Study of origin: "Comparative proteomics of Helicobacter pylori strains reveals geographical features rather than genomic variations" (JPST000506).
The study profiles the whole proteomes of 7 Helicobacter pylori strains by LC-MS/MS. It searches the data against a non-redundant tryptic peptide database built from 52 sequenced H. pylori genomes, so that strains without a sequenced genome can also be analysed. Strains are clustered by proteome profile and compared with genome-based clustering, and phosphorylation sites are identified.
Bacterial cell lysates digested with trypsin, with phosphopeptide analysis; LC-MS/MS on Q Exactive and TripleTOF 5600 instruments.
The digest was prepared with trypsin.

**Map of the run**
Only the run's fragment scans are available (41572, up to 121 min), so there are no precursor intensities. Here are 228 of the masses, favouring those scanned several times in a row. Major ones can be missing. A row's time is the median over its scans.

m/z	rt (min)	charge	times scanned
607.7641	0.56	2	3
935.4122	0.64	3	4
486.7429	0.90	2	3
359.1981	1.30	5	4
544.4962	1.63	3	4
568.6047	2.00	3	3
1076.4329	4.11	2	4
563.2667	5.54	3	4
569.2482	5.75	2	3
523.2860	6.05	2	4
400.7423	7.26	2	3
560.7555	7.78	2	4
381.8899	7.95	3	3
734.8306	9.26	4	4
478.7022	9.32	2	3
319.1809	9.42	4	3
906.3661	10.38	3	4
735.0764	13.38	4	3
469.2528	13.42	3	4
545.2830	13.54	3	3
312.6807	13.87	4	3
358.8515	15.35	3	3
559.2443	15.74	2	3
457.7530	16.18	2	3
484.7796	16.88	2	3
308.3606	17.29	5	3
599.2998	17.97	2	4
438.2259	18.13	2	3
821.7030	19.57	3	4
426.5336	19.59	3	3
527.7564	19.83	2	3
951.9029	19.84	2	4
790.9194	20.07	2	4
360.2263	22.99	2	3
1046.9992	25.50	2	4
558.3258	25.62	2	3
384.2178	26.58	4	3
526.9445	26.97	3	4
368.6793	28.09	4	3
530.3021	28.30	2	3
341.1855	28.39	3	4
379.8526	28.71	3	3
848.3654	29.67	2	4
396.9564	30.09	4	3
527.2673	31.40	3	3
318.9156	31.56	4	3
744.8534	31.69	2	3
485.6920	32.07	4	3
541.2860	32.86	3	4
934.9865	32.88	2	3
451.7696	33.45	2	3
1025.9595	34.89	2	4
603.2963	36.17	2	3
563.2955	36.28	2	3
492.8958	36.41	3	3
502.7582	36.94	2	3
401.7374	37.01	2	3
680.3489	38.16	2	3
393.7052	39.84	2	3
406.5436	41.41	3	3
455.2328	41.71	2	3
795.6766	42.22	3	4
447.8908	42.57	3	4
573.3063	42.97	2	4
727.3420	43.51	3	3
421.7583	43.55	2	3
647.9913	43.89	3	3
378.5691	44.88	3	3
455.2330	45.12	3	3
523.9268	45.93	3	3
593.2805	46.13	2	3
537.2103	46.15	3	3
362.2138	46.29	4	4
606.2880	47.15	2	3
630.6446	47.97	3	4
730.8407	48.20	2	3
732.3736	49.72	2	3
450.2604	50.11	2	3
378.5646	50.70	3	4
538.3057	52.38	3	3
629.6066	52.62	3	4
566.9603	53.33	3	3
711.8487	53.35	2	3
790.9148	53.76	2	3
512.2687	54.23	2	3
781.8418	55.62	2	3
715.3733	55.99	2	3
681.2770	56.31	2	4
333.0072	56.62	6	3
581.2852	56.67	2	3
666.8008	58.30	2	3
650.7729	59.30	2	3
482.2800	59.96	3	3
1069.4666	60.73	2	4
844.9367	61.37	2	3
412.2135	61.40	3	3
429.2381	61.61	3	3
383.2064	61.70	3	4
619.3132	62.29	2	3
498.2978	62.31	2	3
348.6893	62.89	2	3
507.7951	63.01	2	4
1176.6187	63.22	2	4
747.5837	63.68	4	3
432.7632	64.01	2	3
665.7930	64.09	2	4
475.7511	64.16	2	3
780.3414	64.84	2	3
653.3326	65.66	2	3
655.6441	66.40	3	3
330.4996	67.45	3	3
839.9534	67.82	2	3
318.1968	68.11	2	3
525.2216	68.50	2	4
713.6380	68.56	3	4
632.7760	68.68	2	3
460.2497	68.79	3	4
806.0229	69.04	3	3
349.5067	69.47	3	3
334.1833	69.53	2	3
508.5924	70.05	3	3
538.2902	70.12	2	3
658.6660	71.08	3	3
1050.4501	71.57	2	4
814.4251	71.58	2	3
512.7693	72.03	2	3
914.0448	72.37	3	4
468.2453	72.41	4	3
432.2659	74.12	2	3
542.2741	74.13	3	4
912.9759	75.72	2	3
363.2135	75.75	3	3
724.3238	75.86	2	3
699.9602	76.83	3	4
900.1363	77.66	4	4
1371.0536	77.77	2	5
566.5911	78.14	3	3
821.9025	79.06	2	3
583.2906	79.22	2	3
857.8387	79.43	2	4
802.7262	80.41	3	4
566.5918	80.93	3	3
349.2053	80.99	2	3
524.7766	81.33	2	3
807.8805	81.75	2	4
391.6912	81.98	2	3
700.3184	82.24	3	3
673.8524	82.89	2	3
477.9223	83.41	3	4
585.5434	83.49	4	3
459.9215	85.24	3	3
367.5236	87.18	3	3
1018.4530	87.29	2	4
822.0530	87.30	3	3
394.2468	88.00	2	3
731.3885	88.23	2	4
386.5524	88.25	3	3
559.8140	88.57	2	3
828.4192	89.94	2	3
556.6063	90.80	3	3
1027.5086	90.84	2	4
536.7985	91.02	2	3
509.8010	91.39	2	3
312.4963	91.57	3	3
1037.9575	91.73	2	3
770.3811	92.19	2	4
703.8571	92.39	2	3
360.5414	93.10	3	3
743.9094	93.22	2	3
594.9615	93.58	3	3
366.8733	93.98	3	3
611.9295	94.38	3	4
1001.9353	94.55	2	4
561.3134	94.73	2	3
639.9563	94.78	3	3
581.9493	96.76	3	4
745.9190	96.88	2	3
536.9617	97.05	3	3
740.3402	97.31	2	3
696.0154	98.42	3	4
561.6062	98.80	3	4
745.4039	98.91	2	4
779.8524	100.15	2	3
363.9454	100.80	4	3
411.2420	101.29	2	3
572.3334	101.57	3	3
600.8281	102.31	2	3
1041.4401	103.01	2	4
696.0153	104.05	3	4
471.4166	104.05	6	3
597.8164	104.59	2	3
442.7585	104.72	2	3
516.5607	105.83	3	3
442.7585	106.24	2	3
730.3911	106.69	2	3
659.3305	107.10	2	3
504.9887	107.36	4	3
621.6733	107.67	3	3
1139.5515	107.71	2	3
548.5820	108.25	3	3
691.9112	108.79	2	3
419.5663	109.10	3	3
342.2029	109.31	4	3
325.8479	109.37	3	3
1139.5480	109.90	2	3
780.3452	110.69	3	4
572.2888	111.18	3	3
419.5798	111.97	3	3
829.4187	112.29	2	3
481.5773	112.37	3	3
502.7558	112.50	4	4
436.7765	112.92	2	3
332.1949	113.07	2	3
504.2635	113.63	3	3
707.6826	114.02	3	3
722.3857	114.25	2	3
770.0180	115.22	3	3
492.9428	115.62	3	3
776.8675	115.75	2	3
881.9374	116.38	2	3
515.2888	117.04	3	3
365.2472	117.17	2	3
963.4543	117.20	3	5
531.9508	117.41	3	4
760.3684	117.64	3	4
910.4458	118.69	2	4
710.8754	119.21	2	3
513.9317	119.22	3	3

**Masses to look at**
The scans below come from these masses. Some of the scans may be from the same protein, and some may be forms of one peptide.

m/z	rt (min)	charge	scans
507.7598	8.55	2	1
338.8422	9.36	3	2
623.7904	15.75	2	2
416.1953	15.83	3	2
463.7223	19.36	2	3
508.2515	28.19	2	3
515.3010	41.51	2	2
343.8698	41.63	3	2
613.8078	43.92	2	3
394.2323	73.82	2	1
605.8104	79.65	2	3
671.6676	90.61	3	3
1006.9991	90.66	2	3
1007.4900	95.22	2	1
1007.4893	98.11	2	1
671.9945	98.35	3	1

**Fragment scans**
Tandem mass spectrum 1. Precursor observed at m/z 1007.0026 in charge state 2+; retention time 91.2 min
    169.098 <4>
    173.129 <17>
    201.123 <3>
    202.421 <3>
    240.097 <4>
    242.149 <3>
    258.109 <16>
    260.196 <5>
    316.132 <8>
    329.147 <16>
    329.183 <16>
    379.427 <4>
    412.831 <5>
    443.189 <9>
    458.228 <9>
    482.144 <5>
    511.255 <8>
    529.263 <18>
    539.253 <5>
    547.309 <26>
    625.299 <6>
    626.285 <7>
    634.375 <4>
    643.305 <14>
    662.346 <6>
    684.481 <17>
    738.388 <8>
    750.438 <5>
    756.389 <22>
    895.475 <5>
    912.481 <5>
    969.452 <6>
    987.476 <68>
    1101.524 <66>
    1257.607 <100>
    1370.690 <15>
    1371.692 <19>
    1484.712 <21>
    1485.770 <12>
Call: SIQEANIGVNPNNDGETIK (0.99)
From: Ribosome-recycling factor (frr, P56398)
Ion assignments: 173.129 a2 | 201.123 b2 | 240.097 QE-H2O internal | 242.149 IQ internal | 258.109 QE internal | 260.196 y2 | 329.147 QEA internal | 329.183 b3 | 443.189 QEAN internal | 458.228 b4 | 511.255 b5-H2O | 529.263 b5 | 547.309 y5 | 625.299 b6-H2O | 626.285 b6-NH3 | 643.305 b6 | 738.388 b7-H2O | 756.389 b7 | 912.481 b9 | 987.476 y9 | 1101.524 y10 | 1257.607 y12 | 1370.690 y13 | 1371.692 y13 isotope

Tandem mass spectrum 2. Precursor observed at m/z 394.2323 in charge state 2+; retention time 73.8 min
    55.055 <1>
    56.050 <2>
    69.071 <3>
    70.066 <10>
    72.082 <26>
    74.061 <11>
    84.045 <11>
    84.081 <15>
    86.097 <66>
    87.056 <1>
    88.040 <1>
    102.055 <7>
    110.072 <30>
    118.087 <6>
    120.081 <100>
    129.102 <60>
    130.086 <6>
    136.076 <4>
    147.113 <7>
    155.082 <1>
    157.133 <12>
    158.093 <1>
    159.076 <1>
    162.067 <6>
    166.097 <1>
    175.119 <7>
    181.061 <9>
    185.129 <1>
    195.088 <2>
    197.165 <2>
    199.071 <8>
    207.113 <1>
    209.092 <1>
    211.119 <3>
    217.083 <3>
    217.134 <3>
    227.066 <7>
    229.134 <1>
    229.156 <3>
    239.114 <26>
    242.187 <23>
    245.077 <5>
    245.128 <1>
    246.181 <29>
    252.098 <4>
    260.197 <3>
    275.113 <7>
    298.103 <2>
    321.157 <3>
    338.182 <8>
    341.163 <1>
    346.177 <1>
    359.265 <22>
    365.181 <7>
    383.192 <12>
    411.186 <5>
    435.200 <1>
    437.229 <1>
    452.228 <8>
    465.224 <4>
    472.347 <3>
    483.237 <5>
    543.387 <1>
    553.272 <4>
Call: EDAILKV (0.99)
From: Ribosome-recycling factor (frr, P56398)
Ion assignments: 72.082 V immonium | 84.045 E-H2O immonium | 84.081 K-NH3 immonium | 86.097 L/I immonium | 88.040 D immonium | 102.055 a1 | 118.087 y1 | 217.083 a2 | 227.066 b2-H2O | 229.156 y2-NH3 | 245.077 b2 | 246.181 y2 | 298.103 b3-H2O | 359.265 y3 | 411.186 b4-H2O | 472.347 y4 | 543.387 y5

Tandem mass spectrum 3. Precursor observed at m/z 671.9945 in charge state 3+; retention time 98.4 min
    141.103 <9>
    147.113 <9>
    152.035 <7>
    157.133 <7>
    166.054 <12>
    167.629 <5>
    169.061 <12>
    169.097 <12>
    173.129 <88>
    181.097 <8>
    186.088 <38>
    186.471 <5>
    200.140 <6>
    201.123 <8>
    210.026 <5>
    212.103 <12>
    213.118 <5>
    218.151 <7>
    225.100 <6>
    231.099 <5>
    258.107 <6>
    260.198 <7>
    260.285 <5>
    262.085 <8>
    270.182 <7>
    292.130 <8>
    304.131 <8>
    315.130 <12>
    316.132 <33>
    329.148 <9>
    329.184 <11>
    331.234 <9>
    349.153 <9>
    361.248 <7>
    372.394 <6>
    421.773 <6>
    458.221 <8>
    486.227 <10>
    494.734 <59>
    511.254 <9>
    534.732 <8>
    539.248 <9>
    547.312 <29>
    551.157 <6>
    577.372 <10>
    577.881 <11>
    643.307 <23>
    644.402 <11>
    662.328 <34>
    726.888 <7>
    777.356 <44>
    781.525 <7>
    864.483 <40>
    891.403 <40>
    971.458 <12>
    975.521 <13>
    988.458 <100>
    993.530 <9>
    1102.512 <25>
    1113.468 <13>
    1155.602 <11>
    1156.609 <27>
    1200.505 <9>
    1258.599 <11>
Against scan 1, the neutral mass is about 0.97 Da heavier. Shared peaks include that scan's b2, b3, b4, b6, y2 and y5. Shifted by that mass: scan 1's y9 to 988.458, y10 to 1102.512, y12 to 1258.599.
Call: SIQEANIGVNPNN(+0.98)DGETIK (0.80) or SIQEANIGVNPN(+0.98)NDGETIK (0.20)
From: Ribosome-recycling factor (frr, P56398)
Ion assignments for the leading candidate: 147.113 y1 | 173.129 a2 | 186.088 AN internal | 201.123 b2 | 212.103 NP internal | 231.099 ET internal | 258.107 QE internal | 260.198 y2 | 270.182 IGV internal | 315.130 EAN internal | 329.148 QEA internal | 329.184 b3 | 361.248 y3 | 458.221 b4 | 486.227 y9-NH3²⁺ | 494.734 y9²⁺ | 511.254 b5-H2O | 547.312 y5 | 643.307 b6 | 662.328 y6 | 777.356 y7 | 891.403 y8 | 988.458 y9 | 1102.512 y10 | 1258.599 y12

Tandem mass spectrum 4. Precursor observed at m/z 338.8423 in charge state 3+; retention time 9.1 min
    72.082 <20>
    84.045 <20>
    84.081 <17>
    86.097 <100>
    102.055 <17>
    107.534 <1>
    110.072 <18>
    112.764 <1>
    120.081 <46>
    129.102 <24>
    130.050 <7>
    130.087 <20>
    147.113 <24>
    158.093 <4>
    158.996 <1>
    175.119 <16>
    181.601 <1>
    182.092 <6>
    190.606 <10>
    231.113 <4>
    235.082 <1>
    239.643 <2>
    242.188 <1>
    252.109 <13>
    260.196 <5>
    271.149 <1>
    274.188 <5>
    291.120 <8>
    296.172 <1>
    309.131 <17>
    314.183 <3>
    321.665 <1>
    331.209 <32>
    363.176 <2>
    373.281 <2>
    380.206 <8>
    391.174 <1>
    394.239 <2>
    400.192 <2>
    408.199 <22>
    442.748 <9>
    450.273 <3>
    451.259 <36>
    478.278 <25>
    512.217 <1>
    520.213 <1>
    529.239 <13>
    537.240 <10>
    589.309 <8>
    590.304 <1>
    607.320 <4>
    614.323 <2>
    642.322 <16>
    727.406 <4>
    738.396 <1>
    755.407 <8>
Call: HNGVEFGVR (0.99)
From: Hop family outer membrane protein HopE (hopE, A0A0L0Q522)
Ion assignments: 72.082 V immonium | 84.045 E-H2O immonium | 102.055 E immonium | 110.072 H immonium | 120.081 F immonium | 158.093 y1-NH3 | 175.119 y1 | 235.082 b2-NH3 | 239.643 y4²⁺ | 252.109 b2 | 274.188 y2 | 291.120 b3-H2O | 309.131 b3 | 314.183 y3-NH3 | 331.209 y3 | 380.206 a4 | 391.174 b4-NH3 | 408.199 b4 | 478.278 y4 | 520.213 b5-NH3 | 537.240 b5 | 589.309 y5-H2O | 607.320 y5

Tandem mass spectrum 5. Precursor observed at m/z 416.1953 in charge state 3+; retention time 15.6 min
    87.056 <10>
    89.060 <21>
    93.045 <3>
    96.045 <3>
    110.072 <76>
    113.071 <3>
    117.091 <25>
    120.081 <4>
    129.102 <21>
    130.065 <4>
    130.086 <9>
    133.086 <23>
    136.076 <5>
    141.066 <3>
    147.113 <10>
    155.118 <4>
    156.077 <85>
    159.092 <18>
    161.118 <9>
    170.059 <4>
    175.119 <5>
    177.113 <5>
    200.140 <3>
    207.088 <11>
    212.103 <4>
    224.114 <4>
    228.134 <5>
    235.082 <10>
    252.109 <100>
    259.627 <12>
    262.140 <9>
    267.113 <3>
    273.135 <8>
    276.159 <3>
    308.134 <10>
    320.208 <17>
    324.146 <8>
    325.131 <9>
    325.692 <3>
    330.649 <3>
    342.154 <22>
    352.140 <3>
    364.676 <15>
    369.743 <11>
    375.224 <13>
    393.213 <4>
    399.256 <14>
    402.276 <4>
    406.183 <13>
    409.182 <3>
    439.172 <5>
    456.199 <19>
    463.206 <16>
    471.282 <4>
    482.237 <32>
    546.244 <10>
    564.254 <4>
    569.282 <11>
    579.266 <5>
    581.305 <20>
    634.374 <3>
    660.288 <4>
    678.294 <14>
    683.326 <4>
Call: HNPGGTNINWH (0.99)
From: Hop family outer membrane protein HopE (hopE, A0A0L0Q522)
Ion assignments: 87.056 N immonium | 110.072 H immonium | 156.077 y1 | 159.092 W immonium | 200.140 NI-CO internal | 212.103 NP internal | 224.114 a2 | 228.134 NI internal | 235.082 b2-NH3 | 252.109 b2 | 324.146 y2-H2O | 330.649 b7-H2O²⁺ | 342.154 y2 | 406.183 b4 | 439.172 y3-NH3 | 456.199 y3 | 463.206 b5 | 564.254 b6 | 569.282 y4 | 660.288 b7-H2O | 678.294 b7 | 683.326 y5

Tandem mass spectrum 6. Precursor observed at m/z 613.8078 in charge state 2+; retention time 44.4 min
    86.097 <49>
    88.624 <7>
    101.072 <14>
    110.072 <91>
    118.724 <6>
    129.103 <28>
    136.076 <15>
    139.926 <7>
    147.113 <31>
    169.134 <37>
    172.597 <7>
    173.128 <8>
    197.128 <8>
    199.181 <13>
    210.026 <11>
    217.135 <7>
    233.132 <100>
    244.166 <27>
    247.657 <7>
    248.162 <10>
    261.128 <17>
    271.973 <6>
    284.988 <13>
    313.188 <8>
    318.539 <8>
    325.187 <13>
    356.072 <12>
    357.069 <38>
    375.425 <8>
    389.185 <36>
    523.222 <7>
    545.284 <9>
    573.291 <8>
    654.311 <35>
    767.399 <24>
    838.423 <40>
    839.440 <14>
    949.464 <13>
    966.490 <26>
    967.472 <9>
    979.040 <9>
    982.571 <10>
Call: M(+15.99)LQAIYNETK (0.99)
From: Ribosome-recycling factor (frr, P56398)
Ion assignments: 86.097 L/I immonium | 101.072 Q immonium | 129.103 y1-H2O | 136.076 Y immonium | 147.113 y1 | 197.128 b2-CH4SO | 233.132 a2 | 248.162 y2 | 261.128 b2 | 313.188 LQA internal | 325.187 b3-CH4SO | 389.185 b3 | 654.311 y5 | 767.399 y6 | 838.423 y7 | 949.464 y8-NH3 | 966.490 y8

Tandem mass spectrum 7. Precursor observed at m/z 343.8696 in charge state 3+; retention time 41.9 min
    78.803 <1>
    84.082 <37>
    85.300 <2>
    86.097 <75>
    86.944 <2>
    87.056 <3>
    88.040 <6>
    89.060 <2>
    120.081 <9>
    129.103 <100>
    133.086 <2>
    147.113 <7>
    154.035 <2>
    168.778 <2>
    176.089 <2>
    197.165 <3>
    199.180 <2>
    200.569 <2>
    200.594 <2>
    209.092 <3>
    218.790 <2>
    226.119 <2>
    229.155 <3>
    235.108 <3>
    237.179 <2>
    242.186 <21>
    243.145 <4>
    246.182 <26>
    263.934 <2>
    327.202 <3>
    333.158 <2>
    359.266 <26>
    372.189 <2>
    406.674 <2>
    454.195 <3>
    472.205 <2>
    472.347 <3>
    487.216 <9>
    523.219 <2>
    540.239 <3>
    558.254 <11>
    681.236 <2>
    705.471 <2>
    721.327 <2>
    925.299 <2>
Against scan 2, this peptide measures about 242.14 Da heavier. Recurring here: that scan's y2, y3 and y4. Moved by the same mass: that scan's b2 to 487.216 (b4 here).
Call: NKEDAILKV (0.98)
From: Ribosome-recycling factor (frr, P56398)
Ion assignments: 84.082 K-NH3 immonium | 86.097 L/I immonium | 87.056 a1 | 88.040 D immonium | 226.119 b2-NH3 | 229.155 y2-NH3 | 235.108 b4-H2O²⁺ | 242.186 LK internal | 243.145 b2 | 246.182 y2 | 359.266 y3 | 372.189 b3 | 472.347 y4 | 487.216 b4 | 540.239 b5-H2O | 558.254 b5

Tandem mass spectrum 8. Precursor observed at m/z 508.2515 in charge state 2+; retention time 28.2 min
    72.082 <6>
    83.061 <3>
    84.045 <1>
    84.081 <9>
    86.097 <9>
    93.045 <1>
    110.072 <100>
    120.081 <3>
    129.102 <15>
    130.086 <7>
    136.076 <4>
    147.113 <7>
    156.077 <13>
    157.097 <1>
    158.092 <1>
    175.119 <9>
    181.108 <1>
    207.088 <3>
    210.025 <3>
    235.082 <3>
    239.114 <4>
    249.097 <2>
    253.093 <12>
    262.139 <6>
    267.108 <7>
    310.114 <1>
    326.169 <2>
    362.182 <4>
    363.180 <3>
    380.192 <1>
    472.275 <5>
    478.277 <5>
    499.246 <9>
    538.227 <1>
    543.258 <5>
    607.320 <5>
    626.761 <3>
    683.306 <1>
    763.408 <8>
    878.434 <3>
Relative to scan 4, the neutral mass is about 0.98 Da heavier. Recurring here: scan 4's y1, y4 and y5. Shifted by that mass: scan 4's b2 to 253.093, b3 to 310.114, b5 to 538.227.
Call: HN(+0.98)GVEFGVR (0.99)
From: Hop family outer membrane protein HopE (hopE, A0A0L0Q522)
Ion assignments: 72.082 V immonium | 84.045 E-H2O immonium | 110.072 H immonium | 120.081 F immonium | 129.102 GV-CO internal | 157.097 GV internal | 158.092 y1-NH3 | 175.119 y1 | 235.082 b2-H2O | 253.093 b2 | 310.114 b3 | 478.277 y4 | 499.246 p-H2O²⁺ | 538.227 b5 | 607.320 y5 | 763.408 y7 | 878.434 y8

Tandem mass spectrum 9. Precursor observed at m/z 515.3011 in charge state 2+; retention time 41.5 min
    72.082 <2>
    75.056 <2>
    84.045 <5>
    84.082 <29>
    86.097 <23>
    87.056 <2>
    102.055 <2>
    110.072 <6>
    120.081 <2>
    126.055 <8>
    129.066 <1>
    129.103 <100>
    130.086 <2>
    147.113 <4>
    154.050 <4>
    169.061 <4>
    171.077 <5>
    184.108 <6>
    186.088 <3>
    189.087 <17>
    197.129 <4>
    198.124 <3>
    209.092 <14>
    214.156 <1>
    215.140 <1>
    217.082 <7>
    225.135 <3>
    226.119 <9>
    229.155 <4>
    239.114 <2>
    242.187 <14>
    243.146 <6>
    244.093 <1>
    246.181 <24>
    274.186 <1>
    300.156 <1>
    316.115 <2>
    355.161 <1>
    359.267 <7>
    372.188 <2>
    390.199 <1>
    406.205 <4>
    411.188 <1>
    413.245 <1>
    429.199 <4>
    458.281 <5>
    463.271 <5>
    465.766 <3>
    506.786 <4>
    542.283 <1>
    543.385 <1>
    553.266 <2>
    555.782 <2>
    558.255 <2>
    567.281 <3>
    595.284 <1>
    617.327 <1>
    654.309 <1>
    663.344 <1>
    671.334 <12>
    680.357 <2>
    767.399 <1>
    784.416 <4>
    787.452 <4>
Same neutral mass as scan 7, at another charge and at about the same time. The peaks in common include scan 7's b2, b3, b5, y2 and y3.
Call: NKEDAILKV (0.99)
From: Ribosome-recycling factor (frr, P56398)
Ion assignments: 72.082 V immonium | 84.045 E-H2O immonium | 84.082 K-NH3 immonium | 86.097 L/I immonium | 87.056 a1 | 102.055 E immonium | 225.135 b2-H2O | 226.119 b2-NH3 | 229.155 y2-NH3 | 243.146 b2 | 246.181 y2 | 300.156 DAI internal | 316.115 EDA internal | 355.161 b3-NH3 | 359.267 y3 | 372.188 b3 | 429.199 EDAI internal | 458.281 y8²⁺ | 506.786 p-NH3²⁺ | 543.385 y5 | 558.255 b5 | 654.309 b6-NH3 | 671.334 b6 | 767.399 b7-NH3 | 784.416 b7 | 787.452 y7

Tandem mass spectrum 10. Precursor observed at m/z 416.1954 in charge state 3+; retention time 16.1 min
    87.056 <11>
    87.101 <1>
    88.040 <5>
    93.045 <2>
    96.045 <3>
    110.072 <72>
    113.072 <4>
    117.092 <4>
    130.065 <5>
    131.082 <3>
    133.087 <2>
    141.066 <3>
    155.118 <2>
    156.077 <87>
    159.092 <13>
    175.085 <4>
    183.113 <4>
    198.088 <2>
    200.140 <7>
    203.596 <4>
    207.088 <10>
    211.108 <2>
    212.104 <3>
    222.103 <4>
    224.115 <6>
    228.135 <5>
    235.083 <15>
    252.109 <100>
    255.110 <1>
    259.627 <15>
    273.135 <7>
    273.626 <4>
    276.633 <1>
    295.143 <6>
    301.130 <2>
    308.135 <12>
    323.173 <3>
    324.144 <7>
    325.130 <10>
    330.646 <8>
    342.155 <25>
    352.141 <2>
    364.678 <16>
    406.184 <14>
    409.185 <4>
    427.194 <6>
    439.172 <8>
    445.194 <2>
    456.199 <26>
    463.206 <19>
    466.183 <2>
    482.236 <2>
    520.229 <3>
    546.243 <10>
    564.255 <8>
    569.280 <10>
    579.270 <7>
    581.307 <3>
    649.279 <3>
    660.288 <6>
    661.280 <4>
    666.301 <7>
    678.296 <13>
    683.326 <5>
Same precursor as scan 5. Recurring here: that scan's b5, b6, b7, y1, y2, y3, y4 and y5.
Call: HNPGGTNINWH (0.99)
From: Hop family outer membrane protein HopE (hopE, A0A0L0Q522)
Ion assignments: 87.056 N immonium | 110.072 H immonium | 156.077 y1 | 159.092 W immonium | 175.085 b3²⁺ | 200.140 NI-CO internal | 203.596 b4²⁺ | 212.104 NP internal | 224.115 a2 | 228.135 NI internal | 235.083 b2-NH3 | 252.109 b2 | 273.135 NW-CO internal | 273.626 b6-H2O²⁺ | 276.633 y4-NH3²⁺ | 301.130 NW internal | 324.144 y2-H2O | 330.646 b7-H2O²⁺ | 342.155 y2 | 406.184 b4 | 427.194 PGGTN internal | 439.172 y3-NH3 | 445.194 b5-H2O | 456.199 y3 | 463.206 b5 | 546.243 b6-H2O | 564.255 b6 | 569.280 y4 | 660.288 b7-H2O | 666.301 y5-NH3 | 678.296 b7 | 683.326 y5

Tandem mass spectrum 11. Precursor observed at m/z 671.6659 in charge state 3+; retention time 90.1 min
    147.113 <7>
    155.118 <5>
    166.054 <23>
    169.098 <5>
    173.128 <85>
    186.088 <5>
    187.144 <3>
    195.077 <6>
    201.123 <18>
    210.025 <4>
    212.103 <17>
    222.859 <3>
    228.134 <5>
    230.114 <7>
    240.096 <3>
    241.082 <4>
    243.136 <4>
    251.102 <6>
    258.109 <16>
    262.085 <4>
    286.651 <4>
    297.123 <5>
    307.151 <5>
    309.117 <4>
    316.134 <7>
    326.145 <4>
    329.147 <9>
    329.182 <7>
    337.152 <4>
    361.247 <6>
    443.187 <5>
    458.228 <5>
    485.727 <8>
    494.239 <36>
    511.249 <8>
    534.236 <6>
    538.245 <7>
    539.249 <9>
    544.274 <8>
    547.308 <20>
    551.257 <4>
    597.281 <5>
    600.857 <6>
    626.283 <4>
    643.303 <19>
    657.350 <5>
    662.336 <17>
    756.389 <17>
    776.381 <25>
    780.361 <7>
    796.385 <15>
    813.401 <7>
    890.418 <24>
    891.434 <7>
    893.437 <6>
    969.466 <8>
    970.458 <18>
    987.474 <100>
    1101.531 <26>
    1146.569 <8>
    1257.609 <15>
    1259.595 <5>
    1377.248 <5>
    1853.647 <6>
The same neutral mass as scan 1, at another charge. The peaks in common include scan 1's b3, b4, b6, b7, y5, y9, y10 and y12.
Call: SIQEANIGVNPNNDGETIK (0.99)
From: Ribosome-recycling factor (frr, P56398)
Ion assignments: 147.113 y1 | 173.128 a2 | 186.088 AN internal | 201.123 b2 | 212.103 NP internal | 228.134 NI internal | 230.114 QE-CO internal | 240.096 QE-H2O internal | 258.109 QE internal | 326.145 NPN internal | 329.147 QEA internal | 329.182 b3 | 361.247 y3 | 443.187 QEAN internal | 458.228 b4 | 485.727 y9-NH3²⁺ | 494.239 y9²⁺ | 511.249 b5-H2O | 547.308 y5 | 551.257 y10²⁺ | 626.283 b6-NH3 | 643.303 b6 | 662.336 y6 | 756.389 b7 | 776.381 y7 | 796.385 b8-NH3 | 813.401 b8 | 890.418 y8 | 969.466 y9-H2O | 970.458 y9-NH3 | 987.474 y9 | 1101.531 y10 | 1257.609 y12

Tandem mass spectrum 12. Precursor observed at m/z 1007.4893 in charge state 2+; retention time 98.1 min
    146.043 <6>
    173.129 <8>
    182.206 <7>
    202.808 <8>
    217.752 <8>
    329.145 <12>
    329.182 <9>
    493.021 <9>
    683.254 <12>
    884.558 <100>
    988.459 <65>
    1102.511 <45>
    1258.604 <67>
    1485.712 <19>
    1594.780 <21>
Call: SIQEANIGVNPNN(+0.98)DGETIK (0.40) or SIQEANIGVNPN(+0.98)NDGETIK (0.40)
From: Ribosome-recycling factor (frr, P56398)
Ion assignments for the leading candidate: 173.129 a2 | 329.145 QEA internal | 329.182 b3 | 988.459 y9 | 1102.511 y10 | 1258.604 y12 | 1485.712 y14

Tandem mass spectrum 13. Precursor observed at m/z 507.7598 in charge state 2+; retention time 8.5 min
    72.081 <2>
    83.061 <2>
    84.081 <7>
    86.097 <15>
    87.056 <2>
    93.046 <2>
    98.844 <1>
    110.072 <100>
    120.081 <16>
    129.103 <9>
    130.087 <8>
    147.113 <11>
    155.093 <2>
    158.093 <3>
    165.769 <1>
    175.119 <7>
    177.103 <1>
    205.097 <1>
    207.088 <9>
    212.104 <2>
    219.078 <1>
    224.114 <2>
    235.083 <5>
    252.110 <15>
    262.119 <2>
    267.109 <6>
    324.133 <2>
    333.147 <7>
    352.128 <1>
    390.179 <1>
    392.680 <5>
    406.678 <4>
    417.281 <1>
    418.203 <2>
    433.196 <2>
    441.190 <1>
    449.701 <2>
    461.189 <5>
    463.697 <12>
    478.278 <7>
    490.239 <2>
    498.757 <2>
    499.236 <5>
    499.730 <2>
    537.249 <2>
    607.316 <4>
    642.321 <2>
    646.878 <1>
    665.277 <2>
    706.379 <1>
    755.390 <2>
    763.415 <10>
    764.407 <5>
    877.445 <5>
The same neutral mass as scan 4, at another charge. Recurring here: that scan's b2, b5, y1, y4 and y5.
Call: HNGVEFGVR (0.99)
From: Hop family outer membrane protein HopE (hopE, A0A0L0Q522)
Ion assignments: 72.081 V immonium | 87.056 N immonium | 110.072 H immonium | 120.081 F immonium | 158.093 y1-NH3 | 175.119 y1 | 177.103 FG-CO internal | 205.097 FG internal | 224.114 a2 | 235.083 b2-NH3 | 252.110 b2 | 478.278 y4 | 498.757 p-H2O²⁺ | 537.249 b5 | 607.316 y5 | 706.379 y6 | 763.415 y7 | 877.445 y8

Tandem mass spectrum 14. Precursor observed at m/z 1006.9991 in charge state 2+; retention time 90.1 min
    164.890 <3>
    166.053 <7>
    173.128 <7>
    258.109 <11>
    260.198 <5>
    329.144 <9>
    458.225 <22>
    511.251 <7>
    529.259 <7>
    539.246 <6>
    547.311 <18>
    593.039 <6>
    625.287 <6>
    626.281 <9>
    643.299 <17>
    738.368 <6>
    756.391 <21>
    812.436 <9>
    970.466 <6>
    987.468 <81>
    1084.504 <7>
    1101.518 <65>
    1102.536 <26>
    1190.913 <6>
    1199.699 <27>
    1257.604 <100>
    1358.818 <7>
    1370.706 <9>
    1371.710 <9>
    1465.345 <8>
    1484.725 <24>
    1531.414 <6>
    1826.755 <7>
The same precursor as scan 1. Shared peaks include that scan's b6, b7, y2, y5, y9, y10, y12 and y13.
Call: SIQEANIGVNPNNDGETIK (0.90)
From: Ribosome-recycling factor (frr, P56398)
Ion assignments: 173.128 a2 | 258.109 QE internal | 260.198 y2 | 329.144 QEA internal | 458.225 b4 | 511.251 b5-H2O | 529.259 b5 | 547.311 y5 | 625.287 b6-H2O | 626.281 b6-NH3 | 643.299 b6 | 738.368 b7-H2O | 756.391 b7 | 970.466 y9-NH3 | 987.468 y9 | 1084.504 y10-NH3 | 1101.518 y10 | 1257.604 y12 | 1370.706 y13 | 1371.710 y13 isotope | 1484.725 y14

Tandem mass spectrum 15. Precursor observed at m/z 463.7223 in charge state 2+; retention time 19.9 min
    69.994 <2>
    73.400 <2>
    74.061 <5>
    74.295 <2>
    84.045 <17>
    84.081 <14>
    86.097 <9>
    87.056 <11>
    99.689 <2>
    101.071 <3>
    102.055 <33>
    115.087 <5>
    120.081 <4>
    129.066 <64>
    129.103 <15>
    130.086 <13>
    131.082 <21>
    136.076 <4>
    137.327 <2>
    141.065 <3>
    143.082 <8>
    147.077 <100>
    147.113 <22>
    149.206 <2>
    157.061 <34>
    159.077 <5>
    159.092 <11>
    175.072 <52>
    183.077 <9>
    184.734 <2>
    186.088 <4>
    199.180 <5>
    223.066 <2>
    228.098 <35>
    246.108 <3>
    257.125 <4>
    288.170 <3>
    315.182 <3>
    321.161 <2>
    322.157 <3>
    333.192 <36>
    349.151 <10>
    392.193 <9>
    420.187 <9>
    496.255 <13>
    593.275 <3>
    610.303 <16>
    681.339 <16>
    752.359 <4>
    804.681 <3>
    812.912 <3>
Call: SSAANYWK (0.99)
From: Hop family outer membrane protein HopE (hopE, A0A0L0Q522)
Ion assignments: 84.081 K-NH3 immonium | 87.056 N immonium | 115.087 AA-CO internal | 129.103 y1-H2O | 130.086 y1-NH3 | 131.082 SA-CO internal | 136.076 Y immonium | 141.065 SA-H2O internal | 143.082 AA internal | 147.077 a2 | 147.113 y1 | 157.061 b2-H2O | 159.077 SA internal | 159.092 W immonium | 175.072 b2 | 186.088 AN internal | 228.098 b3-H2O | 246.108 b3 | 257.125 AAN internal | 315.182 y2-H2O | 333.192 y2 | 349.151 ANY internal | 420.187 AANY internal | 496.255 y3 | 593.275 y4-NH3 | 610.303 y4 | 681.339 y5

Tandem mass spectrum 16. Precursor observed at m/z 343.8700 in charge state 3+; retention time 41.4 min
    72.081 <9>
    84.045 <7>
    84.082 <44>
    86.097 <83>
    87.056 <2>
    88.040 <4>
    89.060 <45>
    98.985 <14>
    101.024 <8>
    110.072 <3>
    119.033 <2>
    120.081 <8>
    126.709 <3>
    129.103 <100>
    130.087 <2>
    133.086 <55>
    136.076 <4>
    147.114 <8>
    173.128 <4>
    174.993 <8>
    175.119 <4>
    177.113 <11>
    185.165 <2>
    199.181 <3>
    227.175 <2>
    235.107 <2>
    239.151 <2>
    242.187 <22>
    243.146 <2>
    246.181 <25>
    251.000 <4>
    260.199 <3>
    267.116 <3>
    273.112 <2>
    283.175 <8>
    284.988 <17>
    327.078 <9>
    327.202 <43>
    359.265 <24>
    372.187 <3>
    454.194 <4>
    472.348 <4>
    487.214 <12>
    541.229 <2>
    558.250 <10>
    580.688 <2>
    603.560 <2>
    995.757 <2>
Same neutral mass as scan 9, in a different charge state and at about the same time. The peaks in common include scan 9's b2, b3, b5, y2 and y3.
Call: NKEDAILKV (0.99)
From: Ribosome-recycling factor (frr, P56398)
Ion assignments: 72.081 V immonium | 84.045 E-H2O immonium | 84.082 K-NH3 immonium | 86.097 L/I immonium | 87.056 a1 | 88.040 D immonium | 235.107 b4-H2O²⁺ | 243.146 b2 | 246.181 y2 | 359.265 y3 | 372.187 b3 | 472.348 y4 | 487.214 b4 | 541.229 b5-NH3 | 558.250 b5

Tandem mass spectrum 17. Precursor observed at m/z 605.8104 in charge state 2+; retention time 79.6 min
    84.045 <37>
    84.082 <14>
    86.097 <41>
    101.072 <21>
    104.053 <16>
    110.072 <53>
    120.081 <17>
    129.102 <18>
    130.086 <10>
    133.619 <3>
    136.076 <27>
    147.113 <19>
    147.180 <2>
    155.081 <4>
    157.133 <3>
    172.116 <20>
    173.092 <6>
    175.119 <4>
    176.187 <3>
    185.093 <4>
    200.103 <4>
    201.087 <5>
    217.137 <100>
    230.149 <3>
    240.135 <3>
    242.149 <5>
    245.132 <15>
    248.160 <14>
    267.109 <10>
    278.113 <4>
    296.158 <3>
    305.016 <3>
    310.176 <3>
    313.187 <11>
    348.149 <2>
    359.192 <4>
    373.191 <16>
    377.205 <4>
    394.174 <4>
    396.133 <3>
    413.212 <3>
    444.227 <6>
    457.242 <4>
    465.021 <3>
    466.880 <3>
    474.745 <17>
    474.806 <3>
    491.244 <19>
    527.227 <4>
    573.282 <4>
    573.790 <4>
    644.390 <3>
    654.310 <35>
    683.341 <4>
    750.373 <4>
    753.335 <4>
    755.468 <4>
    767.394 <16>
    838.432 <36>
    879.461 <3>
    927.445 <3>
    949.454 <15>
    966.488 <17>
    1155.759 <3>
Relative to scan 6, the neutral mass is about 15.99 Da lighter. The peaks in common include that scan's y1, y2, y5, y6, y7 and y8. Moved by the same mass: that scan's b2 to 245.132, b3 to 373.191.
Call: MLQAIYNETK (0.99)
From: Ribosome-recycling factor (frr, P56398)
Ion assignments: 84.045 E-H2O immonium | 84.082 K-NH3 immonium | 86.097 L/I immonium | 101.072 Q immonium | 104.053 M immonium | 129.102 y1-H2O | 130.086 y1-NH3 | 136.076 Y immonium | 147.113 y1 | 200.103 QA internal | 217.137 a2 | 230.149 y2-H2O | 242.149 LQ internal | 245.132 b2 | 248.160 y2 | 278.113 YN internal | 313.187 LQA internal | 359.192 y3-H2O | 373.191 b3 | 377.205 y3 | 444.227 b4 | 474.745 y8-H2O²⁺ | 491.244 y4 | 654.310 y5 | 750.373 y6-NH3 | 767.394 y6 | 838.432 y7 | 949.454 y8-NH3 | 966.488 y8

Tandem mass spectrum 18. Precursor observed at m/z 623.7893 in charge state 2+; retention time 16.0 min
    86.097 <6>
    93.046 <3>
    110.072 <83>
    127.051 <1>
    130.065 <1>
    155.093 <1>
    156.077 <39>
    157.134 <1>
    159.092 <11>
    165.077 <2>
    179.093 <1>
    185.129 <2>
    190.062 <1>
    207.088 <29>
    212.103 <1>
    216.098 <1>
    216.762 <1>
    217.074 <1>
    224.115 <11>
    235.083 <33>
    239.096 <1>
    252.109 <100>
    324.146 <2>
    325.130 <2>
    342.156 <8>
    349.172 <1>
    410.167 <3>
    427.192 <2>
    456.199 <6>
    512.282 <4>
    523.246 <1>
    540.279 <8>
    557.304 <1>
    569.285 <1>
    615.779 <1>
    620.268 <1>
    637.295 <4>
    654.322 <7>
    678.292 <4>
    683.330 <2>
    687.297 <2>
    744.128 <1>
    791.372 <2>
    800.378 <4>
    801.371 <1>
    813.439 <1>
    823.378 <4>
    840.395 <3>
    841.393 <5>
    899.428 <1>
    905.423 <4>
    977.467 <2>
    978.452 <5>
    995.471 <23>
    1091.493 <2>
Same neutral mass as scan 5, in a different charge state and at about the same time. Recurring here: that scan's b2, b7, y1, y2, y3, y4 and y5.
Call: HNPGGTNINWH (0.99)
From: Hop family outer membrane protein HopE (hopE, A0A0L0Q522)
Ion assignments: 86.097 L/I immonium | 110.072 H immonium | 156.077 y1 | 159.092 W immonium | 212.103 NP internal | 216.098 TN internal | 224.115 a2 | 235.083 b2-NH3 | 252.109 b2 | 324.146 y2-H2O | 342.156 y2 | 427.192 PGGTN internal | 456.199 y3 | 540.279 PGGTNI internal | 569.285 y4 | 678.292 b7 | 683.330 y5 | 791.372 b8 | 823.378 y7-H2O | 841.393 y7 | 905.423 b9 | 977.467 y9-H2O | 978.452 y9-NH3 | 995.471 y9 | 1091.493 b10

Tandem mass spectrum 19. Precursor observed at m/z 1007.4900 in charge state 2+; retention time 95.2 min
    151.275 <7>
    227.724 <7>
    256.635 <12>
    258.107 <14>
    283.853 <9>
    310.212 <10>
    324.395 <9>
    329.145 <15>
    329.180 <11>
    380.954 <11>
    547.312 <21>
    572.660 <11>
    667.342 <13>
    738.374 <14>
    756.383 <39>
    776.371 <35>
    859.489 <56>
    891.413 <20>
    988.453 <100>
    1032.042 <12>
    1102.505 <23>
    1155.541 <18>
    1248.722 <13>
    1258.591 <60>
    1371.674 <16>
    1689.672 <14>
Against scan 1, this peptide measures about 0.97 Da heavier. The peaks in common include that scan's b3, b7 and y5. Shifted by that mass: scan 1's y9 to 988.453, y10 to 1102.505, y12 to 1258.591, y13 to 1371.674.
Call: SIQEANIGVNPN(+0.98)NDGETIK (0.75) or SIQEANIGVNPNN(+0.98)DGETIK (0.10)
From: Ribosome-recycling factor (frr, P56398)
Ion assignments for the leading candidate: 258.107 QE internal | 329.145 QEA internal | 329.180 b3 | 547.312 y5 | 738.374 b7-H2O | 756.383 b7 | 776.371 y7 | 891.413 y8 | 988.453 y9 | 1102.505 y10 | 1258.591 y12 | 1371.674 y13

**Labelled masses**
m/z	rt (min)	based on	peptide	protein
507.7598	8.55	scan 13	HNGVEFGVR	hopE
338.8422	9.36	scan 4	HNGVEFGVR	hopE
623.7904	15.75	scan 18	HNPGGTNINWH	hopE
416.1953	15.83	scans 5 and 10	HNPGGTNINWH	hopE
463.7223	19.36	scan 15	SSAANYWK	hopE
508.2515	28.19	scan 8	HN(+0.98)GVEFGVR	hopE
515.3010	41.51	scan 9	NKEDAILKV	frr
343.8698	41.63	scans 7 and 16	NKEDAILKV	frr
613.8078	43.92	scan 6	M(+15.99)LQAIYNETK	frr
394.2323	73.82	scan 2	EDAILKV	frr
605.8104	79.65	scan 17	MLQAIYNETK	frr
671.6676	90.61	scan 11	SIQEANIGVNPNNDGETIK	frr
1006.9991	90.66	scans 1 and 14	SIQEANIGVNPNNDGETIK	frr
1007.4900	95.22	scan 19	SIQEANIGVNPN(+0.98)NDGETIK (site uncertain)	frr
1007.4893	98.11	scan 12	SIQEANIGVNPNN(+0.98)DGETIK (site uncertain)	frr
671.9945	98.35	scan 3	SIQEANIGVNPNN(+0.98)DGETIK (site uncertain)	frr

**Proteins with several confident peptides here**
- Scans 1, 2, 3, 6, 7, 9, 11, 12, 14, 16, 17 and 19: 4 peptides of Ribosome-recycling factor (frr, P56398). These scans cover residues 1-10, 81-99 and 177-185 of its 185 residues.
- Scans 4, 5, 8, 10, 13, 15 and 18: 3 peptides of Hop family outer membrane protein HopE (hopE, A0A0L0Q522). These scans cover residues 67-77, 175-182 and 229-237 of its 273 residues.